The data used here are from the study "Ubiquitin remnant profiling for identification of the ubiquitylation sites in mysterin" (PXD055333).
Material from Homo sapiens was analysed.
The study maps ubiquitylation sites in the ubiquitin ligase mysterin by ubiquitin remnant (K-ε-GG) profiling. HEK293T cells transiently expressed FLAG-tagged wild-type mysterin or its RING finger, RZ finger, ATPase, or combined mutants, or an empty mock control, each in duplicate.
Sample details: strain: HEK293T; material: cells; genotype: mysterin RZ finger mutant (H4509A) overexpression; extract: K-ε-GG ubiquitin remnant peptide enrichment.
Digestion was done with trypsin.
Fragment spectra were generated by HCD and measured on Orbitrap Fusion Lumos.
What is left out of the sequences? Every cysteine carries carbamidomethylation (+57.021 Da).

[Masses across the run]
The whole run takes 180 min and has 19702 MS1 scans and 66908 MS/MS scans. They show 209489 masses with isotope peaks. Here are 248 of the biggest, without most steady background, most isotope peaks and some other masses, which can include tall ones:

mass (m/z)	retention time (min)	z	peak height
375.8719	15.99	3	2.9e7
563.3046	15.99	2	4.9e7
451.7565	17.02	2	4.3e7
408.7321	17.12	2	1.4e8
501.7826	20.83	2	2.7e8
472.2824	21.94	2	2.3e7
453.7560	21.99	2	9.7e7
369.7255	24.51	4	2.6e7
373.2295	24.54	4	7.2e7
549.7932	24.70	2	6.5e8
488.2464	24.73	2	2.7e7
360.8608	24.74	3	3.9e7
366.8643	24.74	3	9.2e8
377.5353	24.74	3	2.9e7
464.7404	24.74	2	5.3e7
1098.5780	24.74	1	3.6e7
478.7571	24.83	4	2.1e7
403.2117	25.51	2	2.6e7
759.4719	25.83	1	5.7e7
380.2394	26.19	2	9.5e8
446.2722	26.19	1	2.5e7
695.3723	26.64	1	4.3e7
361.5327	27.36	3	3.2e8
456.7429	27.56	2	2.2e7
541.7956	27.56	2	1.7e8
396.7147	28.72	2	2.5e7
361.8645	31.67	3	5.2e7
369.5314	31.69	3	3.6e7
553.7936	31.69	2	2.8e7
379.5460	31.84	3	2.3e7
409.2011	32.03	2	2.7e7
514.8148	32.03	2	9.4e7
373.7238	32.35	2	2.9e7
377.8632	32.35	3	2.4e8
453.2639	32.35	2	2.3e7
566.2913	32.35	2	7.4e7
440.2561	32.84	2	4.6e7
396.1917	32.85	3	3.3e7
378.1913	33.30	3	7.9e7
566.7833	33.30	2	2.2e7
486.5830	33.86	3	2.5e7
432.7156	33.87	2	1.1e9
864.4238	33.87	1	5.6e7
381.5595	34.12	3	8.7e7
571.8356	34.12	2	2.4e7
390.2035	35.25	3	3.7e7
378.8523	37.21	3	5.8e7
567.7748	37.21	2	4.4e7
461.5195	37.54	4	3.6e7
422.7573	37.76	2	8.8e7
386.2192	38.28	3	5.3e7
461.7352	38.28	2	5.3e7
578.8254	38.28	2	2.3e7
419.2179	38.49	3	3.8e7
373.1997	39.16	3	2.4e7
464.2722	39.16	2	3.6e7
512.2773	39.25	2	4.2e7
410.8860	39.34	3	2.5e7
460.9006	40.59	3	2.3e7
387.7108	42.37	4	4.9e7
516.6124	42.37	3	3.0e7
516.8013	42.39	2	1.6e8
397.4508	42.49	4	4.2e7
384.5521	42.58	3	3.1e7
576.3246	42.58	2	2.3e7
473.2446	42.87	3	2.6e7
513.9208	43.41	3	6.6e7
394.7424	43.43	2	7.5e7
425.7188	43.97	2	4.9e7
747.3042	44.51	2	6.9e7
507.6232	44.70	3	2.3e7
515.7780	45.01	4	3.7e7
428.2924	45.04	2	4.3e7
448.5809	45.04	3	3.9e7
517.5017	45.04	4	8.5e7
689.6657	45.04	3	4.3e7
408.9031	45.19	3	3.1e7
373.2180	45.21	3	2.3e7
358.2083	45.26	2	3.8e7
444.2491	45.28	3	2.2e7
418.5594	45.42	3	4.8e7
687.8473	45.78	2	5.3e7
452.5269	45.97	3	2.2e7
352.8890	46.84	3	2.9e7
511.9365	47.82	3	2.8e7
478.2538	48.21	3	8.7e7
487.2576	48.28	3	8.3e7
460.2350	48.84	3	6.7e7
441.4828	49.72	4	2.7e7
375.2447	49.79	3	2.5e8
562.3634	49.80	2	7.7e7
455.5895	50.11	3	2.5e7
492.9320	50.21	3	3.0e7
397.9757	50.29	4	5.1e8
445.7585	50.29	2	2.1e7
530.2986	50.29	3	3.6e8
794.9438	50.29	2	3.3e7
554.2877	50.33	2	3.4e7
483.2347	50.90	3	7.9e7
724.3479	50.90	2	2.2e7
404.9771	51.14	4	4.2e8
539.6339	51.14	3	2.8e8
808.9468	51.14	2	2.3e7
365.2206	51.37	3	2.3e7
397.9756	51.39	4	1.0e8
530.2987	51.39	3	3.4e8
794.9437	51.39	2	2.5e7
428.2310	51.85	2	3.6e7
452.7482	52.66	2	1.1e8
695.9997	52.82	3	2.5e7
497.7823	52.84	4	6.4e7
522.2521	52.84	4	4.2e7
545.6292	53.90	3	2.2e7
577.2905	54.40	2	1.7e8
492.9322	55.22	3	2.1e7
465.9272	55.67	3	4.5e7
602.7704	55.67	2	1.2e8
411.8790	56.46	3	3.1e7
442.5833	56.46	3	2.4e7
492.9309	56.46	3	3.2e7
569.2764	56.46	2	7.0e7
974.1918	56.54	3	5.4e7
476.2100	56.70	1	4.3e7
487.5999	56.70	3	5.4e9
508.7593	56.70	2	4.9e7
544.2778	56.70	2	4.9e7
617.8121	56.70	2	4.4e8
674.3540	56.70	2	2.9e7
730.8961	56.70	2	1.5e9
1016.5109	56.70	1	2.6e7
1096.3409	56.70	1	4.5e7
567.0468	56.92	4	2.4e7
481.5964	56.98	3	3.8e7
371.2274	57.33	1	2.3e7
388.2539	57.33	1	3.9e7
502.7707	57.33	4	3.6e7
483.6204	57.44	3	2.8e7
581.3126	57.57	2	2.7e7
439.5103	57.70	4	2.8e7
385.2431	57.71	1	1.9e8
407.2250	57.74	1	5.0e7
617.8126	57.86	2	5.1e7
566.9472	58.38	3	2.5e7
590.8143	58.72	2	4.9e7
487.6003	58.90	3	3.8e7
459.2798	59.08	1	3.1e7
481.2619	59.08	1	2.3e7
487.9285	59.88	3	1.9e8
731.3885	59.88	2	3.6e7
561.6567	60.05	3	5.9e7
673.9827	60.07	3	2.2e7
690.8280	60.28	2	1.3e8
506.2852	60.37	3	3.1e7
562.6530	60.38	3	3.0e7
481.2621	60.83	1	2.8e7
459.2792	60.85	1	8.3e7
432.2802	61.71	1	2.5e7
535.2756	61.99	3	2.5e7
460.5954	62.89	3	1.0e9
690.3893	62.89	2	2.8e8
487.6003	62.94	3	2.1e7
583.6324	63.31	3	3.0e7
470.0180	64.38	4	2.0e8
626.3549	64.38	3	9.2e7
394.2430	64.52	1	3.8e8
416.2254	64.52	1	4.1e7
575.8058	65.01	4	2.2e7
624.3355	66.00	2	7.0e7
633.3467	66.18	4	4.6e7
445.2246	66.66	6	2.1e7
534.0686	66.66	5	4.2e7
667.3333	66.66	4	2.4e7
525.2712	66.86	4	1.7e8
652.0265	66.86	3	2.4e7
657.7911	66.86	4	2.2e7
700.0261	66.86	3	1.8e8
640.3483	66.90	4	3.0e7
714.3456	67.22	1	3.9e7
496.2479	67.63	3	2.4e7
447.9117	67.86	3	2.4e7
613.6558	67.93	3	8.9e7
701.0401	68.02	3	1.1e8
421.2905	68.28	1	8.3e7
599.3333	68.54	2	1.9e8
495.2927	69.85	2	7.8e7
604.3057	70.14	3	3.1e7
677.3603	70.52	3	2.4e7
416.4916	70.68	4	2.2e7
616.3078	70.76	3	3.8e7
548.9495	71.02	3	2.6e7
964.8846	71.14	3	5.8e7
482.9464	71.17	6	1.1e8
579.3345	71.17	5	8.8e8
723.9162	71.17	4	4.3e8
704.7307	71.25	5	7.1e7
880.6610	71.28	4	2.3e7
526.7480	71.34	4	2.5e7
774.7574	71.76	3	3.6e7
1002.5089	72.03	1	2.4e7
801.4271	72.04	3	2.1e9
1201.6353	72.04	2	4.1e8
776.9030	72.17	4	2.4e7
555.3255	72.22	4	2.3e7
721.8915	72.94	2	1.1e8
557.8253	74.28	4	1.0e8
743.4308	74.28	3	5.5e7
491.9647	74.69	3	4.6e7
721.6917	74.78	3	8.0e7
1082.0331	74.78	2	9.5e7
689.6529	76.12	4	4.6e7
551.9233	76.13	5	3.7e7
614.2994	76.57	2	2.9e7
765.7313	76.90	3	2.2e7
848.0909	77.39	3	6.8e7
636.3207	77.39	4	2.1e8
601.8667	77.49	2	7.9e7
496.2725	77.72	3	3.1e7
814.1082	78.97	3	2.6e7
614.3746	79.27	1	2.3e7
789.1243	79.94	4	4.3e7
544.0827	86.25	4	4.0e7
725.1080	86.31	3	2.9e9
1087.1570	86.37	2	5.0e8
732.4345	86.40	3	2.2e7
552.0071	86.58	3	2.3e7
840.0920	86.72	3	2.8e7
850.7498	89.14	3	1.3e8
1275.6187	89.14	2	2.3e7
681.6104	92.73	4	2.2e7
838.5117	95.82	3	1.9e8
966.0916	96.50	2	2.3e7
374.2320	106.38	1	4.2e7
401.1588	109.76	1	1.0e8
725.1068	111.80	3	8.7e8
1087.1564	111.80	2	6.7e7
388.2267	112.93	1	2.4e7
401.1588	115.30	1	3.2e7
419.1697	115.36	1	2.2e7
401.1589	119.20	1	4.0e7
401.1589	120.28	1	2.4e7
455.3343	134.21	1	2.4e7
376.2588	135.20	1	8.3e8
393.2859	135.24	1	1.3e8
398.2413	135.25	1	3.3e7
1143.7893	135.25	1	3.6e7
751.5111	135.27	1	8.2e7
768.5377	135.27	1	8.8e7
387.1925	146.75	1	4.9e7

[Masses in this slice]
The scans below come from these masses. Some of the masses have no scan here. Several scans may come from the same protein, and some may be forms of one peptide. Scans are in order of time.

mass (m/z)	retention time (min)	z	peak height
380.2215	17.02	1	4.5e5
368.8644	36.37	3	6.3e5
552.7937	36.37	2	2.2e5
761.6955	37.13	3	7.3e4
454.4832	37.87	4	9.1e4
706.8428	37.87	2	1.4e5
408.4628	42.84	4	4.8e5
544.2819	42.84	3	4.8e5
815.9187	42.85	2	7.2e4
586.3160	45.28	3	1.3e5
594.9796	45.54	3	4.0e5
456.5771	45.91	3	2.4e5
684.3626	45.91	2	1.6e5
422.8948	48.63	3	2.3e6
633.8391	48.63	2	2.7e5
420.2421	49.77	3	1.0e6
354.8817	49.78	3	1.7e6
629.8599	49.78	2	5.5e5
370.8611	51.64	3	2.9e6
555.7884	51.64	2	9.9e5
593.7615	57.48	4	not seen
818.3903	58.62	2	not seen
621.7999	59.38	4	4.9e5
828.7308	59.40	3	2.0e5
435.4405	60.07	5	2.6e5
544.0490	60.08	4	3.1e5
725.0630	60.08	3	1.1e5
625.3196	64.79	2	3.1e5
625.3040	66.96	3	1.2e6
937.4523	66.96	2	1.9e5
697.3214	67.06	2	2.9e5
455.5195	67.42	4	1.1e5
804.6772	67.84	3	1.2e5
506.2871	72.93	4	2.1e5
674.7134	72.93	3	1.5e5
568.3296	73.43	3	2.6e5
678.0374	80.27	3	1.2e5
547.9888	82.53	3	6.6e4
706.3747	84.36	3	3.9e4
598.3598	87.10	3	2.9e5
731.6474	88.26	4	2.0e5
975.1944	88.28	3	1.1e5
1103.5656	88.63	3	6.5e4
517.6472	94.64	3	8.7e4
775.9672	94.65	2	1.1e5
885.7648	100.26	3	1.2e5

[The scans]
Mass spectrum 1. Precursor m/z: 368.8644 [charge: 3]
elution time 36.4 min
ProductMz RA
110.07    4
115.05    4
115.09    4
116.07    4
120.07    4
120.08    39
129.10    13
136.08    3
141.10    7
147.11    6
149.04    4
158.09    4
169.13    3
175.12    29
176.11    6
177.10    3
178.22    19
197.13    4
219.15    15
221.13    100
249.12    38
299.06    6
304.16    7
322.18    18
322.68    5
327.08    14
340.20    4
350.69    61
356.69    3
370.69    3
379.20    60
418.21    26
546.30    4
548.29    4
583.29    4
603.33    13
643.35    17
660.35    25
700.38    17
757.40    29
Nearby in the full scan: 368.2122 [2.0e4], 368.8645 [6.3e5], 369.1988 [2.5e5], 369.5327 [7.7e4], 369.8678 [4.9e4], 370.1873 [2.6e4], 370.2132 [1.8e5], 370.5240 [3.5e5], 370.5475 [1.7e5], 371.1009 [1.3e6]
Best match: TFVPK[GG]NER
Confidence in the match: high
Protein: RNA cytosine C(5)-methyltransferase NSUN2 (NSUN2, Q08J23)
Marked peaks: 120.08 immonium F, 158.09 y1-17, 169.13 VP-28 internal, 175.12 y1, 197.13 VP internal, 221.13 a2, 249.12 b2, 304.16 y2, 340.20 PK[GG] internal, 370.69 y5-17^2, 379.20 y5^2, 418.21 y3, 583.29 PK[GG]NE internal, 660.35 y4, 757.40 y5

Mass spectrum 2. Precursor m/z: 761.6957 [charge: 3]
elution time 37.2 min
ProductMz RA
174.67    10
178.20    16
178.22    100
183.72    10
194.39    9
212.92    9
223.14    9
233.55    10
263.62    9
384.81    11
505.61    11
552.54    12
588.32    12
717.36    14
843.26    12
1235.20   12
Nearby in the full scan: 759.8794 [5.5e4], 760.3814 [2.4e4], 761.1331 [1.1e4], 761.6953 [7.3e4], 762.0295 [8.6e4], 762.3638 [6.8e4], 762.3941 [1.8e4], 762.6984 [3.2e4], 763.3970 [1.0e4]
Best match: LQQQQRPEDAEDGAEGGGK[GG]R
Confidence in the match: low
Protein: RNA cytosine C(5)-methyltransferase NSUN2 (NSUN2, Q08J23), if the peptide is right
Marked peaks: 588.32 y5, 717.36 y6

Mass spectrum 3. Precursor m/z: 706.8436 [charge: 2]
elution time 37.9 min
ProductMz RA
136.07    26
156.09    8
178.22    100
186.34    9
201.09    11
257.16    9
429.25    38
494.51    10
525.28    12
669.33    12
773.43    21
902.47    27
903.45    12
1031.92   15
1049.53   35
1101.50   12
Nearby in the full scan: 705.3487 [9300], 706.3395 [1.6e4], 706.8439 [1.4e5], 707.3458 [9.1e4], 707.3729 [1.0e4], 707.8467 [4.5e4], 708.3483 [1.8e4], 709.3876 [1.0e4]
Best match: EAYFEK[GG]QQQK
Confidence in the match: fairly high
Protein: Ataxin-3 (ATXN3, P54252)
Marked peaks: 136.07 immonium Y, 201.09 b2, 525.28 y7^2, 773.43 y5, 902.47 y6, 1049.53 y7

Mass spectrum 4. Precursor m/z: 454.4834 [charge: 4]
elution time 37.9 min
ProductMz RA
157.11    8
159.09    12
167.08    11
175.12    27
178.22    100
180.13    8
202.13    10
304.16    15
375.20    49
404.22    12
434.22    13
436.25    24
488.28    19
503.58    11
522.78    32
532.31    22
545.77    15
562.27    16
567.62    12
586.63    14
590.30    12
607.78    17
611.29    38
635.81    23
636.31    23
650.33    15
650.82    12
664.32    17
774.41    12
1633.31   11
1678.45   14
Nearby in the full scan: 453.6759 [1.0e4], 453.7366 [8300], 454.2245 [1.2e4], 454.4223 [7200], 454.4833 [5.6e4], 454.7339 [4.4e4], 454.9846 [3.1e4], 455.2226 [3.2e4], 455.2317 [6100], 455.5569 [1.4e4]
Best match: RK[GG]QEDDRDGLLAER
Confidence in the match: fairly high
Protein: Transmembrane protein 106C (TMEM106C, Q9BVX2)
Marked peaks: 157.11 y1-18, 175.12 y1, 304.16 y2, 375.20 y3, 488.28 y4, 522.78 y9^2, 607.78 b9^2, 635.81 y11-18^2, 636.31 y11-18^2 isotope, 664.32 b10^2

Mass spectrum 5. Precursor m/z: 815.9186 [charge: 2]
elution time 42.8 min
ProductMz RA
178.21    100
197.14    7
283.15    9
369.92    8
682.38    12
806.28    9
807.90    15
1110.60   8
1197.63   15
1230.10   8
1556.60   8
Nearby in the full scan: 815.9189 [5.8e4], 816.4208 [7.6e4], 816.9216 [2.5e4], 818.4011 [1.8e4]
Best match: AFSQSSDLIK[GG]HQR
Confidence in the match: fairly high
Protein: Zinc finger protein 768 (ZNF768, Q9H5H4)
Marked peaks: 682.38 y4, 1110.60 y8, 1197.63 y9

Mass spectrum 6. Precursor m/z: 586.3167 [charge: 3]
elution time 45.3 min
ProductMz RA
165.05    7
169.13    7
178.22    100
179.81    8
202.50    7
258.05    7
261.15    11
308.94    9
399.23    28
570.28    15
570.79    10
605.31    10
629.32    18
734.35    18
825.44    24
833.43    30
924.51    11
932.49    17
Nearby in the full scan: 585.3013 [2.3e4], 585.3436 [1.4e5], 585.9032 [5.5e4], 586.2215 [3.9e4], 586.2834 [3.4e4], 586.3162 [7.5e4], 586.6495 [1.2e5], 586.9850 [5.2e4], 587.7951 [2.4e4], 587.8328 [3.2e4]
Best match: KEK[GG]EPVVVETVEEK
Confidence in the match: low
Lower-ranked matches: K[GG]EKEPVVVETVEEK (low)
The fragments leave the site open.
Protein: Large ribosomal subunit protein mL50 (MRPL50, Q8N5N7)
Marked peaks, assuming the first: 605.31 y5, 629.32 b4, 734.35 y6, 825.44 b6, 833.43 y7, 924.51 b7, 932.49 y8

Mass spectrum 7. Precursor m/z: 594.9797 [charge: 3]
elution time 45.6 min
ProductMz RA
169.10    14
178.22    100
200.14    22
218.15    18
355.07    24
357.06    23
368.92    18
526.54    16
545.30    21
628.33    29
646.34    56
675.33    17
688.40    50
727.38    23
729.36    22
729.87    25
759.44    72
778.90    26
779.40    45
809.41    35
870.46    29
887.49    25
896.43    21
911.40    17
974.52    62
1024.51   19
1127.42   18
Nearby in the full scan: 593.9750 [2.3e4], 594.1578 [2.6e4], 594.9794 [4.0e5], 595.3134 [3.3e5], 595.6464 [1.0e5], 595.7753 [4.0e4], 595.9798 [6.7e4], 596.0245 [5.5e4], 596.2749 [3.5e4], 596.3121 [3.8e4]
Best match: KLSSETYSQAK[GG]DLAK
Confidence in the match: high
Protein: RNA cytosine C(5)-methyltransferase NSUN2 (NSUN2, Q08J23)
Marked peaks: 200.14 y2-18, 218.15 y2, 545.30 b5, 628.33 b6-18, 646.34 b6, 675.33 y11-18^2, 688.40 y5, 759.44 y6, 809.41 b7, 870.46 y7-17, 887.49 y7, 896.43 b8, 974.52 y8, 1024.51 b9

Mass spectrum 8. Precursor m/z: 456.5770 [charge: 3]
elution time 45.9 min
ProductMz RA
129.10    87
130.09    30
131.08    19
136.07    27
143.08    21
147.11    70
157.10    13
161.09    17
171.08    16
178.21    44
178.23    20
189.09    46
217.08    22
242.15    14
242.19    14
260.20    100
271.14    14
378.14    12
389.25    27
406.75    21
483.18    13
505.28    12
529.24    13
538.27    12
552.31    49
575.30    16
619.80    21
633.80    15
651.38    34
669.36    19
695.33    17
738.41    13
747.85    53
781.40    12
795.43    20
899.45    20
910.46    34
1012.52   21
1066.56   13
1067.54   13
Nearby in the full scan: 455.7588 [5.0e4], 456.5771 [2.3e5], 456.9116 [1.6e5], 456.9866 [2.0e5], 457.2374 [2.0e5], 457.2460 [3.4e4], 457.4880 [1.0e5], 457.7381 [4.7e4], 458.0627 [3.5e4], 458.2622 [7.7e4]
Best match: STIGVDGSVYK[GG]K
Confidence in the match: high
Protein: Hexokinase-2 (HK2, P52789)
Marked peaks: 129.10 y1-18, 130.09 y1-17, 136.07 immonium Y, 147.11 y1, 161.09 a2, 171.08 b2-18, 189.09 b2, 389.25 y2, 505.28 VYK[GG] internal, 552.31 y3, 651.38 y4, 738.41 y5, 795.43 y6, 910.46 y7, 1066.56 y9

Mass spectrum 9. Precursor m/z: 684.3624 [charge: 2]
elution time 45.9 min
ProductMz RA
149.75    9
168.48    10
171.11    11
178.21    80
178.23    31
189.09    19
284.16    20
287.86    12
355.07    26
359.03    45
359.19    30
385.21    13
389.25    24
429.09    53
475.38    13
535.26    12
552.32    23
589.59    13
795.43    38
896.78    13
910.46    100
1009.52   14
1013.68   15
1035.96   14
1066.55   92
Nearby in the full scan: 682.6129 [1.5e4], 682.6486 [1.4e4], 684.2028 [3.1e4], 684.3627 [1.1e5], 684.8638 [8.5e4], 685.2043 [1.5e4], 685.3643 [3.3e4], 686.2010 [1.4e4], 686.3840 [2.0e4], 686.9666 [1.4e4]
Same neutral mass as scan 8, at another charge and at about the same time. Shared peaks include scan 8's b2, y2, y3, y6, y7 and y9.
Best match: STIGVDGSVYK[GG]K
Confidence in the match: fairly high
Lower-ranked matches: STIGVDGSVYKK[GG] (very low)
The fragments leave the site open.
Protein: Hexokinase-2 (HK2, P52789)
Marked peaks, assuming the first: 171.11 IG internal, 189.09 b2, 284.16 b3-18, 359.19 b4, 385.21 IGVD internal, 389.25 y2, 552.32 y3, 795.43 y6, 910.46 y7, 1009.52 y8, 1066.55 y9

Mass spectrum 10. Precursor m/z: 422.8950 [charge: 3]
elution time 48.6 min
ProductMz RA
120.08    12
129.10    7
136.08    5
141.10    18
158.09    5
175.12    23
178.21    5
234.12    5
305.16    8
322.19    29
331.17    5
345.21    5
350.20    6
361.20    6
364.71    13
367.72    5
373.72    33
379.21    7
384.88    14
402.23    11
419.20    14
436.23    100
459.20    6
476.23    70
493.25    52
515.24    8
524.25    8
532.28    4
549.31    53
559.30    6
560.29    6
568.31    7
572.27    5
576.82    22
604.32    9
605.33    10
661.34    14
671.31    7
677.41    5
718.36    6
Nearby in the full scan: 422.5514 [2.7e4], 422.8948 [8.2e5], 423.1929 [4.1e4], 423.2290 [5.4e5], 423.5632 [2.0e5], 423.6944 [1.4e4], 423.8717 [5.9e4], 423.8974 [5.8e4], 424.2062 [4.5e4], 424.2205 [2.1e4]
Best match: RFGDK[GG]LNFR
Confidence in the match: high
Protein: Phorbol-12-myristate-13-acetate-induced protein 1 (PMAIP1, Q13794)
Marked peaks: 120.08 immonium F, 158.09 y1-17, 175.12 y1, 305.16 y2-17, 322.19 y2, 361.20 b3, 419.20 y3-17, 436.23 y3, 459.20 b4-17, 476.23 b4, 532.28 y4-17, 549.31 y4, 718.36 b5

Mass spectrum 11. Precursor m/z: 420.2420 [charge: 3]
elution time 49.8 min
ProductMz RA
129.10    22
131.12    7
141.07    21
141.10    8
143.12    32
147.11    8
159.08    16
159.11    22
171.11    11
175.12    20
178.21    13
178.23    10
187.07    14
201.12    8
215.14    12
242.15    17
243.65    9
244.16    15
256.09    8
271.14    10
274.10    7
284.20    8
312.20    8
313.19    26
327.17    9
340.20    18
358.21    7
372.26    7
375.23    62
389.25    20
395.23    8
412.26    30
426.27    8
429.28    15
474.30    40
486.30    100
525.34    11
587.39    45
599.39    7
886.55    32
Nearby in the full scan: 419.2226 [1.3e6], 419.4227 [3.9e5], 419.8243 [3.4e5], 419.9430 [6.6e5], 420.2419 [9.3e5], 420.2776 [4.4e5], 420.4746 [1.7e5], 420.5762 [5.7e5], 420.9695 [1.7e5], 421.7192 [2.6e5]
Best match: ADSVGK[GG]LVTVR
Confidence in the match: high
Protein: DNA replication licensing factor MCM7 (MCM7, P33993)
Marked peaks: 159.08 a2, 175.12 y1, 187.07 b2, 256.09 b3-18, 274.10 b3, 358.21 y3-17, 375.23 y3, 474.30 y4, 587.39 y5, 886.55 y7

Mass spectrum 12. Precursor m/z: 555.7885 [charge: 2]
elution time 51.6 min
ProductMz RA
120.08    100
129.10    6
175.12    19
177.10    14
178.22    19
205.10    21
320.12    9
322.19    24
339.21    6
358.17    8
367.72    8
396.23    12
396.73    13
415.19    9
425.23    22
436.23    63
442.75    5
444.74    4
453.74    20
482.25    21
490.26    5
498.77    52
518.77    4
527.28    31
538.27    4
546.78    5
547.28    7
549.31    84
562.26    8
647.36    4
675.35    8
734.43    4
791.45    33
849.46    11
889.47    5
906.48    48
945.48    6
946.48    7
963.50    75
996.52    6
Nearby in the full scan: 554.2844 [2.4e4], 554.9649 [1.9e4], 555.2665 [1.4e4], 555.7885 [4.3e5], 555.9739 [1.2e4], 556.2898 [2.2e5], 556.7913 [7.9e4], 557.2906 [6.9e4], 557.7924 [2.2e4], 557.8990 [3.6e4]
Relative to scan 10, this peptide measures about 156.10 Da lighter. The peaks in common include that scan's y1, y2, y3 and y4. Moved by the same mass: scan 10's b3 to 205.10 (b2 here), b4 to 320.12 (b3 here), b5 to 562.26 (b4 here).
Best match: FGDK[GG]LNFR
Confidence in the match: high
Protein: Phorbol-12-myristate-13-acetate-induced protein 1 (PMAIP1, Q13794)
Marked peaks: 120.08 immonium F, 175.12 y1, 177.10 a2, 205.10 b2, 320.12 b3, 322.19 y2, 358.17 DK[GG] internal, 396.23 y5^2, 415.19 GDK[GG] internal, 436.23 y3, 444.74 y6-18^2, 453.74 y6^2, 482.25 y7^2, 546.78 p-18^2, 547.28 p-17^2, 549.31 y4, 562.26 b4, 675.35 b5, 791.45 y5, 906.48 y6, 945.48 y7-18, 946.48 y7-17, 963.50 y7

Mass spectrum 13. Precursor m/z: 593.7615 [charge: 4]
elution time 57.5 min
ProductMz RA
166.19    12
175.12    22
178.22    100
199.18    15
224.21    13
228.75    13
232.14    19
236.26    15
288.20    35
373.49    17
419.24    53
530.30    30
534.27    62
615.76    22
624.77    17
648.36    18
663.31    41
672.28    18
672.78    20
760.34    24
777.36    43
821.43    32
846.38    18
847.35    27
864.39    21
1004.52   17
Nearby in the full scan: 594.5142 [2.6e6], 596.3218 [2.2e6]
Best match: EYK[GG]EAIHDM[Oxidation]NFSNEDMIR
Confidence in the match: fairly high
Protein: Transcription elongation factor A protein-like 4 (TCEAL4, Q96EI5)
Marked peaks: 175.12 y1, 288.20 y2, 419.24 y3, 534.27 y4, 615.76 b9-17^2, 663.31 y5, 672.28 b10-18^2, 672.78 b10-17^2, 777.36 y6, 846.38 y7-18, 847.35 y7-17, 864.39 y7

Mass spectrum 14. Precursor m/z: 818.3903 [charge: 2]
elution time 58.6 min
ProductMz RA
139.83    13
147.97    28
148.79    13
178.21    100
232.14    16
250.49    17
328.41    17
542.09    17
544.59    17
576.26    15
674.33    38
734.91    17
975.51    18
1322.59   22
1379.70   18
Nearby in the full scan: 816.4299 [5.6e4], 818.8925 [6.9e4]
Best match: K[GG]ACGNFGIPCELR
Confidence in the match: low
Protein: Bifunctional phosphoribosylaminoimidazole carboxylase/phosphoribosylaminoimidazole succinocarboxamide synthetase (PAICS, P22234), if the peptide is right
Marked peaks: 674.33 y5, 1322.59 y11

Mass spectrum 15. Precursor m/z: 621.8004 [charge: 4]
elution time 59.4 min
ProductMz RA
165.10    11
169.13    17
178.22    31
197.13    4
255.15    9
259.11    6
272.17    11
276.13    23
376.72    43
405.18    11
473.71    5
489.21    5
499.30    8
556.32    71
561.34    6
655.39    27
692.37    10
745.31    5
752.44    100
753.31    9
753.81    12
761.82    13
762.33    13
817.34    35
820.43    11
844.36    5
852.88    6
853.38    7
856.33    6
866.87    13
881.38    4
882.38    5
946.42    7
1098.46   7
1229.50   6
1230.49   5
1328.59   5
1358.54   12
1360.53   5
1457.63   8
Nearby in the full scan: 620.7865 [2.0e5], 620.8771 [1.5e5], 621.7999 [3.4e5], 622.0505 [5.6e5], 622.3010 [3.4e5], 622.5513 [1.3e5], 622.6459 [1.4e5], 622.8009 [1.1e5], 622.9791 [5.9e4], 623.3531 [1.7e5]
Best match: FQEMK[GG]MQEHSDQVPVGNIPR
Confidence in the match: fairly high
Protein: DNA replication licensing factor MCM7 (MCM7, P33993)
Marked peaks: 169.13 VP-28 internal, 197.13 VP internal, 255.15 y2-17, 259.11 b2-17, 272.17 y2, 276.13 b2, 376.72 y7^2, 405.18 b3, 499.30 y4, 556.32 y5, 655.39 y6, 752.44 y7, 753.31 b11^2, 753.81 b11^2 isotope, 817.34 b12^2, 866.87 b13^2

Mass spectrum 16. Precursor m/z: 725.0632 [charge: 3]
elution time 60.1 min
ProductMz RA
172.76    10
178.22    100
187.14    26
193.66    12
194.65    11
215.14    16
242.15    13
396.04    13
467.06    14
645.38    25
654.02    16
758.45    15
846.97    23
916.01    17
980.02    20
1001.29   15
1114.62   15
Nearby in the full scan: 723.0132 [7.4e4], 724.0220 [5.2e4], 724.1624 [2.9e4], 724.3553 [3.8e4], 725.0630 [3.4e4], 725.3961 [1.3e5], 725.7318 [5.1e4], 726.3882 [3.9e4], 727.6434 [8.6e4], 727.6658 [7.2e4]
Best match: TLEHLQLSHDQLLEVK[GG]R
Confidence in the match: fairly high
Protein: Hexokinase-2 (HK2, P52789)
Marked peaks: 187.14 a2, 215.14 b2, 758.45 y5, 846.97 y13^2, 980.02 y15^2, 1114.62 y8

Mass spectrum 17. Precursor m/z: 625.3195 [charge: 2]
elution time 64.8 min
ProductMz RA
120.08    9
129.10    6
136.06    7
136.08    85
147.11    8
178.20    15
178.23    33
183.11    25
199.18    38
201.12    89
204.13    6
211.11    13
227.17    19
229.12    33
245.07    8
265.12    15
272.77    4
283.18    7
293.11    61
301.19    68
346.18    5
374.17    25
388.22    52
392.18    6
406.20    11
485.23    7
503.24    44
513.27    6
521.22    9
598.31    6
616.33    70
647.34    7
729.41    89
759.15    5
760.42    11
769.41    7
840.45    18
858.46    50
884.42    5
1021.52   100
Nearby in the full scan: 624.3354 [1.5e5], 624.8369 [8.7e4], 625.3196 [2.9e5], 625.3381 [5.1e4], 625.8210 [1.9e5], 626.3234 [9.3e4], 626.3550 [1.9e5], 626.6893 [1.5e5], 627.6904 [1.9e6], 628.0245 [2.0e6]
Best match: EVYELLDSPGK
Confidence in the match: high
Protein: Bifunctional phosphoribosylaminoimidazole carboxylase/phosphoribosylaminoimidazole succinocarboxamide synthetase (PAICS, P22234)
Marked peaks: 129.10 y1-18, 136.08 immonium Y, 147.11 y1, 199.18 LL-28 internal, 201.12 a2, 204.13 y2, 211.11 b2-18, 227.17 LL internal, 229.12 b2, 265.12 YE-28 internal, 283.18 y3-18, 293.11 YE internal, 301.19 y3, 374.17 b3-18, 388.22 y4, 392.18 b3, 406.20 YEL internal, 485.23 y5-18, 503.24 y5, 521.22 b4, 598.31 y6-18, 616.33 y6, 729.41 y7, 840.45 y8-18, 858.46 y8, 1021.52 y9

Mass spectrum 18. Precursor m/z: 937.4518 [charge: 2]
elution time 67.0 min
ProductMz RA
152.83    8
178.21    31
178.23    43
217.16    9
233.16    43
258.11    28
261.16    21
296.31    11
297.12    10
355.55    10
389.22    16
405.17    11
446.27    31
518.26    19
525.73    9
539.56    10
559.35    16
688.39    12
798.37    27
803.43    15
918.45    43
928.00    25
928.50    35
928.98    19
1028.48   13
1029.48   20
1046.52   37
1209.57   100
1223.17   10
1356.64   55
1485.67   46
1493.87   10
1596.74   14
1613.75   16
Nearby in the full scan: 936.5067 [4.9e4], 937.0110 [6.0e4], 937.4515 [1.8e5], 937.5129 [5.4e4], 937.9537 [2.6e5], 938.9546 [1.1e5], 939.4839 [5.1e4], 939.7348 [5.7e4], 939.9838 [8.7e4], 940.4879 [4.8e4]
Best match: FLQEFYQDDELGK[GG]K
Confidence in the match: high
Protein: DNA replication licensing factor MCM7 (MCM7, P33993)
Marked peaks: 233.16 a2, 258.11 QE internal, 261.16 b2, 389.22 b3, 446.27 y3, 518.26 b4, 559.35 y4, 688.39 y5, 798.37 y12-18^2, 803.43 y6, 918.45 y7, 1029.48 y8-17, 1046.52 y8, 1209.57 y9, 1356.64 y10, 1485.67 b12, 1596.74 y12-17, 1613.75 y12

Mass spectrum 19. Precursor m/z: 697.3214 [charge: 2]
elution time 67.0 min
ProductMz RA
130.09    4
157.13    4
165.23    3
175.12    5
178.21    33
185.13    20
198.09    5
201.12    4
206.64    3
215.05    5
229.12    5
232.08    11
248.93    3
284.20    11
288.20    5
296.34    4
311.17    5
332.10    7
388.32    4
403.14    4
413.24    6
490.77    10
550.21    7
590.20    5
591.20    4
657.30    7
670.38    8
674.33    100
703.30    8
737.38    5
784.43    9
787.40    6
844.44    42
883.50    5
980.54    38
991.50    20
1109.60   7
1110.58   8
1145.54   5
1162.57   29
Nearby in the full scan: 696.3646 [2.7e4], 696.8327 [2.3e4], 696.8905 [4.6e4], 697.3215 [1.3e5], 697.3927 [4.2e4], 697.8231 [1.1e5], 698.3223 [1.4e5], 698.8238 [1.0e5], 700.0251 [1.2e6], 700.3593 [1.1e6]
Best match: ACGNFGIPCELR
Confidence in the match: high
Protein: Bifunctional phosphoribosylaminoimidazole carboxylase/phosphoribosylaminoimidazole succinocarboxamide synthetase (PAICS, P22234)
Marked peaks: 175.12 y1, 232.08 b2, 288.20 y2, 332.10 CGN internal, 403.14 b4, 550.21 b5, 590.20 b6-17, 657.30 y5-17, 674.33 y5, 703.30 b7-17, 787.40 y6, 844.44 y7, 991.50 y8, 1145.54 y10-17, 1162.57 y10
Likely also present: IAVEPVNPSELPK, 2+, precursor 696.89. Ions: 185.13 b2, 284.20 b3, 413.24 b4, 670.38 y6, 883.50 y8, 980.54 y9

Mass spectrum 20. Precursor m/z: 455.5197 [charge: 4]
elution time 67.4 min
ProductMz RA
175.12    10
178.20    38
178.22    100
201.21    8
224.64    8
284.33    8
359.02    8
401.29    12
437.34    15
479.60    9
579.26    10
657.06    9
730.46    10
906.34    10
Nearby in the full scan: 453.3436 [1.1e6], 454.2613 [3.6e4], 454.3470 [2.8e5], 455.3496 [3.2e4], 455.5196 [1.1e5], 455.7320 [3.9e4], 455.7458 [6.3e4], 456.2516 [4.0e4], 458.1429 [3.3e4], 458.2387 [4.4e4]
Best match: LNEQHQLILSK[GG]LLR
Confidence in the match: low
Protein: Stromal membrane-associated protein 1 (SMAP1, Q8IYB5), if the peptide is right
Marked peaks: 175.12 y1, 401.29 y3, 730.46 y5

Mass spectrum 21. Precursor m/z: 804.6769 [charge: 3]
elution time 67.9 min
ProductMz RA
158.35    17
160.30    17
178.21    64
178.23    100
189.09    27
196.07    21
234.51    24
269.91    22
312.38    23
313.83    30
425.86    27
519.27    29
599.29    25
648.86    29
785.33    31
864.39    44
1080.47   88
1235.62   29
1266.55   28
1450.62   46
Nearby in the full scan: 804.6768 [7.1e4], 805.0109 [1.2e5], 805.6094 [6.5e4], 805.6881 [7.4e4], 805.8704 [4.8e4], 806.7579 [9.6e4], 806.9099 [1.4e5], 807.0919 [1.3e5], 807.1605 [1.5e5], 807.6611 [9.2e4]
Best match: K[GG]MQNWCPSWSEDETLCAR
Confidence in the match: fairly high
Protein: Eukaryotic translation initiation factor 2A (EIF2A, Q9BY44)
Marked peaks: 519.27 y4, 785.33 b5-17, 864.39 y7, 1080.47 y9, 1266.55 y10, 1450.62 y12

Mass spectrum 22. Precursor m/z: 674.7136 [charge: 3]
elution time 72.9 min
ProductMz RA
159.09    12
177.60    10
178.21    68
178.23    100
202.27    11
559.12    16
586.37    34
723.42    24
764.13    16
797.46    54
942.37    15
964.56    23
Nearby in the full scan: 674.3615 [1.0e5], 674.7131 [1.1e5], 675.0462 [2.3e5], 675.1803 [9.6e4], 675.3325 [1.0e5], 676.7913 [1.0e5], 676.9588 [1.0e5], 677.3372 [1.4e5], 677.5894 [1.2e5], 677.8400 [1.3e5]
Best match: K[GG]WTTLNSLQLHGLQLR
Confidence in the match: fairly high
Protein: RNA cytosine C(5)-methyltransferase NSUN2 (NSUN2, Q08J23)
Marked peaks: 159.09 immonium W, 586.37 y5, 723.42 y6, 797.46 y14^2, 964.56 y8

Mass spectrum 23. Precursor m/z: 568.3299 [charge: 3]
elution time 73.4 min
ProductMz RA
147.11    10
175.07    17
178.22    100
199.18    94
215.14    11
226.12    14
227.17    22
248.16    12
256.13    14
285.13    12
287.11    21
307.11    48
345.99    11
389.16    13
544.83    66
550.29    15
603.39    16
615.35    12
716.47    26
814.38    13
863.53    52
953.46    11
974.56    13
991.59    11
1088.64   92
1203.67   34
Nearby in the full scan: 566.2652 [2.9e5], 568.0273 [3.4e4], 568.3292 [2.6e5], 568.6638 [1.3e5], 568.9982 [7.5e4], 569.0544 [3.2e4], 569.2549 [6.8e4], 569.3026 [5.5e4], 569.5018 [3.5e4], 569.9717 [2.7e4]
Best match: LISSVDPQFLK[GG]LTK
Confidence in the match: high
Protein: Protein PBDC1 (PBDC1, Q9BVG4)
Marked peaks: 147.11 y1, 175.07 SS internal, 199.18 a2, 215.14 LT internal, 226.12 PQ internal, 227.17 b2, 248.16 y2, 389.16 SSVD internal, 544.83 y8^2, 603.39 y4, 615.35 b6, 716.47 y5, 863.53 y6, 974.56 y7-17, 991.59 y7, 1088.64 y8, 1203.67 y9

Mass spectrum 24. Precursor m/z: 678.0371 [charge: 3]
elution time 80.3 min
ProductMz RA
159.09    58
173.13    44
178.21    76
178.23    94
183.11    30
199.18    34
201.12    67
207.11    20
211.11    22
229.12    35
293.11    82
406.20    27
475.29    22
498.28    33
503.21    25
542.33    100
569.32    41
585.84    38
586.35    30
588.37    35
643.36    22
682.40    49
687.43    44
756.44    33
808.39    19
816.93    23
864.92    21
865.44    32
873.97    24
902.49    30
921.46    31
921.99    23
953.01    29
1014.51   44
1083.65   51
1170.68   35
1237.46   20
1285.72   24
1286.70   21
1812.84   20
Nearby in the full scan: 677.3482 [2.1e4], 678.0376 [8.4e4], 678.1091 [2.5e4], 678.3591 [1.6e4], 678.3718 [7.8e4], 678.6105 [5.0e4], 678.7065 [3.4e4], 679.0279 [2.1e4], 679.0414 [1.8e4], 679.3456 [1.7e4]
Relative to scan 17, this peptide measures about 782.47 Da heavier. Shared peaks include that scan's b2. Moved by the same mass: scan 17's y3 to 1083.65 (y9 here), y4 to 1170.68 (y10 here), y5 to 1285.72 (y11 here).
Best match: EVYELLDSPGK[GG]VLLQSK
Confidence in the match: high
Protein: Bifunctional phosphoribosylaminoimidazole carboxylase/phosphoribosylaminoimidazole succinocarboxamide synthetase (PAICS, P22234)
Marked peaks: 201.12 a2, 211.11 b2-18, 229.12 b2, 406.20 YEL internal, 475.29 y4, 503.21 b4-18, 542.33 y9^2, 585.84 y10^2, 588.37 y5, 643.36 y11^2, 687.43 y6, 756.44 y13^2, 902.49 y15^2, 1083.65 y9, 1170.68 y10, 1285.72 y11

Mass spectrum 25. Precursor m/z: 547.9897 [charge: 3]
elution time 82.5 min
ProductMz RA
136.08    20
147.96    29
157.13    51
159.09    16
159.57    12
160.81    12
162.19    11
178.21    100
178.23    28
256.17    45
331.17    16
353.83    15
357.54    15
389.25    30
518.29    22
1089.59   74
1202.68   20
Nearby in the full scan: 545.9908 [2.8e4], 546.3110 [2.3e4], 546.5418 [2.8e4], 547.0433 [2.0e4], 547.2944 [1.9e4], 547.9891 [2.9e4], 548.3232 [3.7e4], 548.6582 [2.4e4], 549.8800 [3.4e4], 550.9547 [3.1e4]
Best match: AIAALISEK[GG]LETLR
Confidence in the match: fairly high
Protein: DnaJ homolog subfamily C member 10 (DNAJC10, Q8IXB1)
Marked peaks: 157.13 a2, 256.17 b3, 389.25 y3, 518.29 y4, 1089.59 y8, 1202.68 y9

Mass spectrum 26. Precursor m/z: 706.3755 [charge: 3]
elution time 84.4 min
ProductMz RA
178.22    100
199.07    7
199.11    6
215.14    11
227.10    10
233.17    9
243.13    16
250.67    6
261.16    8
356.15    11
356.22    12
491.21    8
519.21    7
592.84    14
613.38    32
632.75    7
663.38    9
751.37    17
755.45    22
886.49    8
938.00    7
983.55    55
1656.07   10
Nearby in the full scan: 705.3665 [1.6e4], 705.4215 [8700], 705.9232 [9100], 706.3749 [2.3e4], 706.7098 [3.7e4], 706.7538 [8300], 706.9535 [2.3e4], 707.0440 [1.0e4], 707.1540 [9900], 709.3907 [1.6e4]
Best match: LELFLPEEYPMAAPK[GG]VR
Confidence in the match: fairly high
Protein: Ubiquitin-conjugating enzyme E2 N (UBE2N, P61088)
Marked peaks: 199.11 PE-28 internal, 215.14 a2, 227.10 PE internal, 233.17 LF-28 internal, 243.13 b2, 261.16 LF internal, 356.15 PEE internal, 356.22 b3, 519.21 PEEY internal, 613.38 y4, 751.37 y12^2, 755.45 y6, 886.49 y7, 938.00 y15^2, 983.55 y8

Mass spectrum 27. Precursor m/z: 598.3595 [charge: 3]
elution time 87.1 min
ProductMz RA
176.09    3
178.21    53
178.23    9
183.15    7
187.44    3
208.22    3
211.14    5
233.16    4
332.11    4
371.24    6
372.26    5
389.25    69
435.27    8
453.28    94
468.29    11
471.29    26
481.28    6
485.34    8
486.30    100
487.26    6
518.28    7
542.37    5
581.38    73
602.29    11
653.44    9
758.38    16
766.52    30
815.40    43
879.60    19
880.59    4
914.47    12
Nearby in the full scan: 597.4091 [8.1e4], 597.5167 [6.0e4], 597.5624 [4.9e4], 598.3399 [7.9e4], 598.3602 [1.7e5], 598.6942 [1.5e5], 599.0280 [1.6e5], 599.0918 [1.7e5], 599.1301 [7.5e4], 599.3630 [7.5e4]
Best match: K[GG]ALLLLLVGGVDQSPR
Confidence in the match: fairly high
Protein: DNA replication licensing factor MCM7 (MCM7, P33993)
Marked peaks: 487.26 y4, 602.29 y5, 653.44 b5, 758.38 y7, 766.52 b6, 815.40 y8, 879.60 b7, 914.47 y9

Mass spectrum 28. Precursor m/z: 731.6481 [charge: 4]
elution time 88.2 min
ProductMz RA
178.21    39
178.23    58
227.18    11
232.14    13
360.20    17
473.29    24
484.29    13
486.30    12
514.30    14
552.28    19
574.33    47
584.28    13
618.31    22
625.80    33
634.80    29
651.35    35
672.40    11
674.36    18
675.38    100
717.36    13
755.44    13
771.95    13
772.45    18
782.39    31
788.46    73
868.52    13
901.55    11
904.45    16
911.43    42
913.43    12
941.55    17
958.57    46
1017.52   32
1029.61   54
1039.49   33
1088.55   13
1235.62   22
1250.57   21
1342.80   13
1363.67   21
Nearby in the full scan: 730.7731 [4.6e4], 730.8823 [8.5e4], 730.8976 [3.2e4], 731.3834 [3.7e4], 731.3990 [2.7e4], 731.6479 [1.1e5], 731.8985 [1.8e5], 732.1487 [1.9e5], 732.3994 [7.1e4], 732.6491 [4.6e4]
Best match: TAIHEVMEQQTISIAK[GG]AGILTTLNAR
Confidence in the match: high
Protein: DNA replication licensing factor MCM7 (MCM7, P33993)
Marked peaks: 227.18 IL internal, 360.20 y3, 473.29 y4, 484.29 K[GG]AGI internal, 514.30 SIAK[GG] internal, 552.28 b5, 574.33 y5, 584.28 b10^2, 625.80 b11-18^2, 634.80 b11^2, 651.35 b6, 675.38 y6, 771.95 y14^2, 772.45 y14^2 isotope, 782.39 b7, 788.46 y7, 901.55 y8, 911.43 b8, 941.55 y9-17, 958.57 y9, 1029.61 y10, 1039.49 b9, 1363.67 b12-18

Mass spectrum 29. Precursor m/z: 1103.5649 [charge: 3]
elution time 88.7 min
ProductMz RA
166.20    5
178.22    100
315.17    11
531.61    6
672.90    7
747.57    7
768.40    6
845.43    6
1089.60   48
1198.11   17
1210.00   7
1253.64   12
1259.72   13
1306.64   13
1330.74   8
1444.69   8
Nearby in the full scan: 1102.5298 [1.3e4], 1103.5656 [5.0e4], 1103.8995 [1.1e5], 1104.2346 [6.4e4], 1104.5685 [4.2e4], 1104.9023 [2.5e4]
Best match: NTVLATWQPYTTSK[GG]DGTAGIPNLQLYDVK
Confidence in the match: low
Protein: Eukaryotic translation initiation factor 2A (EIF2A, Q9BY44), if the peptide is right
Marked peaks: 315.17 b3, 768.40 b7-18, 1089.60 y9, 1198.11 y21^2, 1253.64 y22-17^2, 1259.72 y11, 1330.74 y12

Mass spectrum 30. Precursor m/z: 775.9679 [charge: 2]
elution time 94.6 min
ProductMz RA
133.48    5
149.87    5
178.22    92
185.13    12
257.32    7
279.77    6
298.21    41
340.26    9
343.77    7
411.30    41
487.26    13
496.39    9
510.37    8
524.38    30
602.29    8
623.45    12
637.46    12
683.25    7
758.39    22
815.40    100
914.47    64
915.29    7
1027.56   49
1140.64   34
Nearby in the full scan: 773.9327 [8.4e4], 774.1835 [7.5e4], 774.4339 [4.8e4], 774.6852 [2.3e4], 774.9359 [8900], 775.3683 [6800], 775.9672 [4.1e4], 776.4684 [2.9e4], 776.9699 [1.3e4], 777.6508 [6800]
Against scan 27, the neutral mass is about 242.14 Da lighter. Shared peaks include scan 27's y4, y5, y7, y8 and y9. Moved by the same mass: that scan's b5 to 411.30 (b4 here), b6 to 524.38 (b5 here), b7 to 637.46 (b6 here).
Best match: ALLLLLVGGVDQSPR
Confidence in the match: high
Protein: DNA replication licensing factor MCM7 (MCM7, P33993)
Marked peaks: 185.13 b2, 298.21 b3, 340.26 LLL internal, 411.30 b4, 487.26 y4, 524.38 b5, 602.29 y5, 637.46 b6, 758.39 y7, 815.40 y8, 914.47 y9, 1027.56 y10, 1140.64 y11

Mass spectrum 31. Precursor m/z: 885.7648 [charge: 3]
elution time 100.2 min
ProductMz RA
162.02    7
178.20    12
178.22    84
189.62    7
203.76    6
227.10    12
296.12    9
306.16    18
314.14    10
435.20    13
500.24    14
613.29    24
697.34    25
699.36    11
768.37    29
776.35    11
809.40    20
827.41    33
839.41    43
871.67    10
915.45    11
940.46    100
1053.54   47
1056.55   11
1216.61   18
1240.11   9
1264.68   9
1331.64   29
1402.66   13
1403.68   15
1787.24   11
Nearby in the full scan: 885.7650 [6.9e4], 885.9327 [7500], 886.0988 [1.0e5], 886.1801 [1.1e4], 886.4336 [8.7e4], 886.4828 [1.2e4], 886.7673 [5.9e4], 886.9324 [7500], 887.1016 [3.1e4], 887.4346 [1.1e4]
Best match: EK[GG]QPMVPESLADYITAAYVEMR
Confidence in the match: high
Protein: DNA replication licensing factor MCM7 (MCM7, P33993)
Marked peaks: 227.10 PE internal, 296.12 PES-18 internal, 306.16 y2, 314.14 PES internal, 435.20 y3, 500.24 b3, 613.29 PESLAD internal, 697.34 y5, 768.37 y6, 809.40 b6-18, 827.41 b6, 839.41 y7, 940.46 y8, 1053.54 y9, 1216.61 y10, 1331.64 y11, 1402.66 y12

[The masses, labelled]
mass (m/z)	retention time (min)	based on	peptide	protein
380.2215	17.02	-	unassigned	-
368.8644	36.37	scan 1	TFVPK[GG]NER	NSUN2
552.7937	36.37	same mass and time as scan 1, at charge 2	TFVPK[GG]NER	NSUN2
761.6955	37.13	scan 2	LQQQQRPEDAEDGAEGGGK[GG]R (uncertain)	NSUN2, if the peptide is right
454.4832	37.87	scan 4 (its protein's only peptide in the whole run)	RK[GG]QEDDRDGLLAER	TMEM106C (rests on one peptide)
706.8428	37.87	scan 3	EAYFEK[GG]QQQK	ATXN3
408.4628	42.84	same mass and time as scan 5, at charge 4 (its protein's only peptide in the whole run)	AFSQSSDLIK[GG]HQR	ZNF768 (rests on one peptide)
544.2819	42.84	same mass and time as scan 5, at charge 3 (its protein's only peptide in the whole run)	AFSQSSDLIK[GG]HQR	ZNF768 (rests on one peptide)
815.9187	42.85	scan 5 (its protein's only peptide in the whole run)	AFSQSSDLIK[GG]HQR	ZNF768 (rests on one peptide)
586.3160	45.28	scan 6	KEK[GG]EPVVVETVEEK (site uncertain)	MRPL50
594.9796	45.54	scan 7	KLSSETYSQAK[GG]DLAK	NSUN2
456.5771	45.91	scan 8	STIGVDGSVYK[GG]K	HK2
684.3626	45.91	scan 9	STIGVDGSVYK[GG]K (site uncertain)	HK2
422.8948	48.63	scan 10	RFGDK[GG]LNFR	PMAIP1
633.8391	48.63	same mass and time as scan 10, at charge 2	RFGDK[GG]LNFR	PMAIP1
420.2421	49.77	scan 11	ADSVGK[GG]LVTVR	MCM7
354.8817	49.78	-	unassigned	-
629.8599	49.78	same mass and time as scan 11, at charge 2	ADSVGK[GG]LVTVR	MCM7
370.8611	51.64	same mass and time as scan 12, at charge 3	FGDK[GG]LNFR	PMAIP1
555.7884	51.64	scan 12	FGDK[GG]LNFR	PMAIP1
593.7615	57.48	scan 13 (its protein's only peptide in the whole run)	EYK[GG]EAIHDM[Oxidation]NFSNEDMIR	TCEAL4 (rests on one peptide)
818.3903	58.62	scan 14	K[GG]ACGNFGIPCELR (uncertain)	PAICS, if the peptide is right
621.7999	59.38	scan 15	FQEMK[GG]MQEHSDQVPVGNIPR	MCM7
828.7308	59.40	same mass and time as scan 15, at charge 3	FQEMK[GG]MQEHSDQVPVGNIPR	MCM7
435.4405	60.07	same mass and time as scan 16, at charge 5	TLEHLQLSHDQLLEVK[GG]R	HK2
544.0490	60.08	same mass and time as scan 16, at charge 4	TLEHLQLSHDQLLEVK[GG]R	HK2
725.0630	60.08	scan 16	TLEHLQLSHDQLLEVK[GG]R	HK2
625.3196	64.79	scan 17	EVYELLDSPGK	PAICS
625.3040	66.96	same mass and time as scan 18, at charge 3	FLQEFYQDDELGK[GG]K	MCM7
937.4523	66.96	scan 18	FLQEFYQDDELGK[GG]K	MCM7
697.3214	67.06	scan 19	ACGNFGIPCELR	PAICS
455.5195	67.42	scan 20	LNEQHQLILSK[GG]LLR (uncertain)	SMAP1, if the peptide is right
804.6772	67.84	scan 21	K[GG]MQNWCPSWSEDETLCAR	EIF2A
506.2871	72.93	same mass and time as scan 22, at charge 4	K[GG]WTTLNSLQLHGLQLR	NSUN2
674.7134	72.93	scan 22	K[GG]WTTLNSLQLHGLQLR	NSUN2
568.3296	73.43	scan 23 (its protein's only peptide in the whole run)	LISSVDPQFLK[GG]LTK	PBDC1 (rests on one peptide)
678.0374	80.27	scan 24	EVYELLDSPGK[GG]VLLQSK	PAICS
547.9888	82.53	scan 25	AIAALISEK[GG]LETLR	DNAJC10
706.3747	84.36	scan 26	LELFLPEEYPMAAPK[GG]VR	UBE2N
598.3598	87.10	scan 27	K[GG]ALLLLLVGGVDQSPR	MCM7
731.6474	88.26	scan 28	TAIHEVMEQQTISIAK[GG]AGILTTLNAR	MCM7
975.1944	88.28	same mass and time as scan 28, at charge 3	TAIHEVMEQQTISIAK[GG]AGILTTLNAR	MCM7
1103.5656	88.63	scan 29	NTVLATWQPYTTSK[GG]DGTAGIPNLQLYDVK (uncertain)	EIF2A, if the peptide is right
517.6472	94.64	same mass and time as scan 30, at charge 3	ALLLLLVGGVDQSPR	MCM7
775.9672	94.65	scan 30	ALLLLLVGGVDQSPR	MCM7
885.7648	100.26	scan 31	EK[GG]QPMVPESLADYITAAYVEMR	MCM7

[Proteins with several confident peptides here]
- Scans 1, 7 and 22: 3 peptides of RNA cytosine C(5)-methyltransferase NSUN2 (NSUN2, Q08J23). These scans cover residues 286-301, 640-654 and 688-695 of its 767 residues. Scan 2 may belong here too.
- Scans 8, 9 and 16: 2 peptides of Hexokinase-2 (HK2, P52789). These scans cover residues 408-419 and 473-489 of its 917 residues.
- Scans 10 and 12: 2 peptides of Phorbol-12-myristate-13-acetate-induced protein 1 (PMAIP1, Q13794). These scans cover residues 31-39 of its 54 residues.
- Scans 11, 15, 18, 27, 28, 30 and 31: 7 peptides of DNA replication licensing factor MCM7 (MCM7, P33993). These scans cover residues 16-29, 154-164, 232-251, 352-367, 456-481 and 568-589 of its 719 residues.
- Scans 17, 19 and 24: 3 peptides of Bifunctional phosphoribosylaminoimidazole carboxylase/phosphoribosylaminoimidazole succinocarboxamide synthetase (PAICS, P22234). These scans cover residues 20-36 and 287-298 of its 425 residues. Scan 14 may belong here too.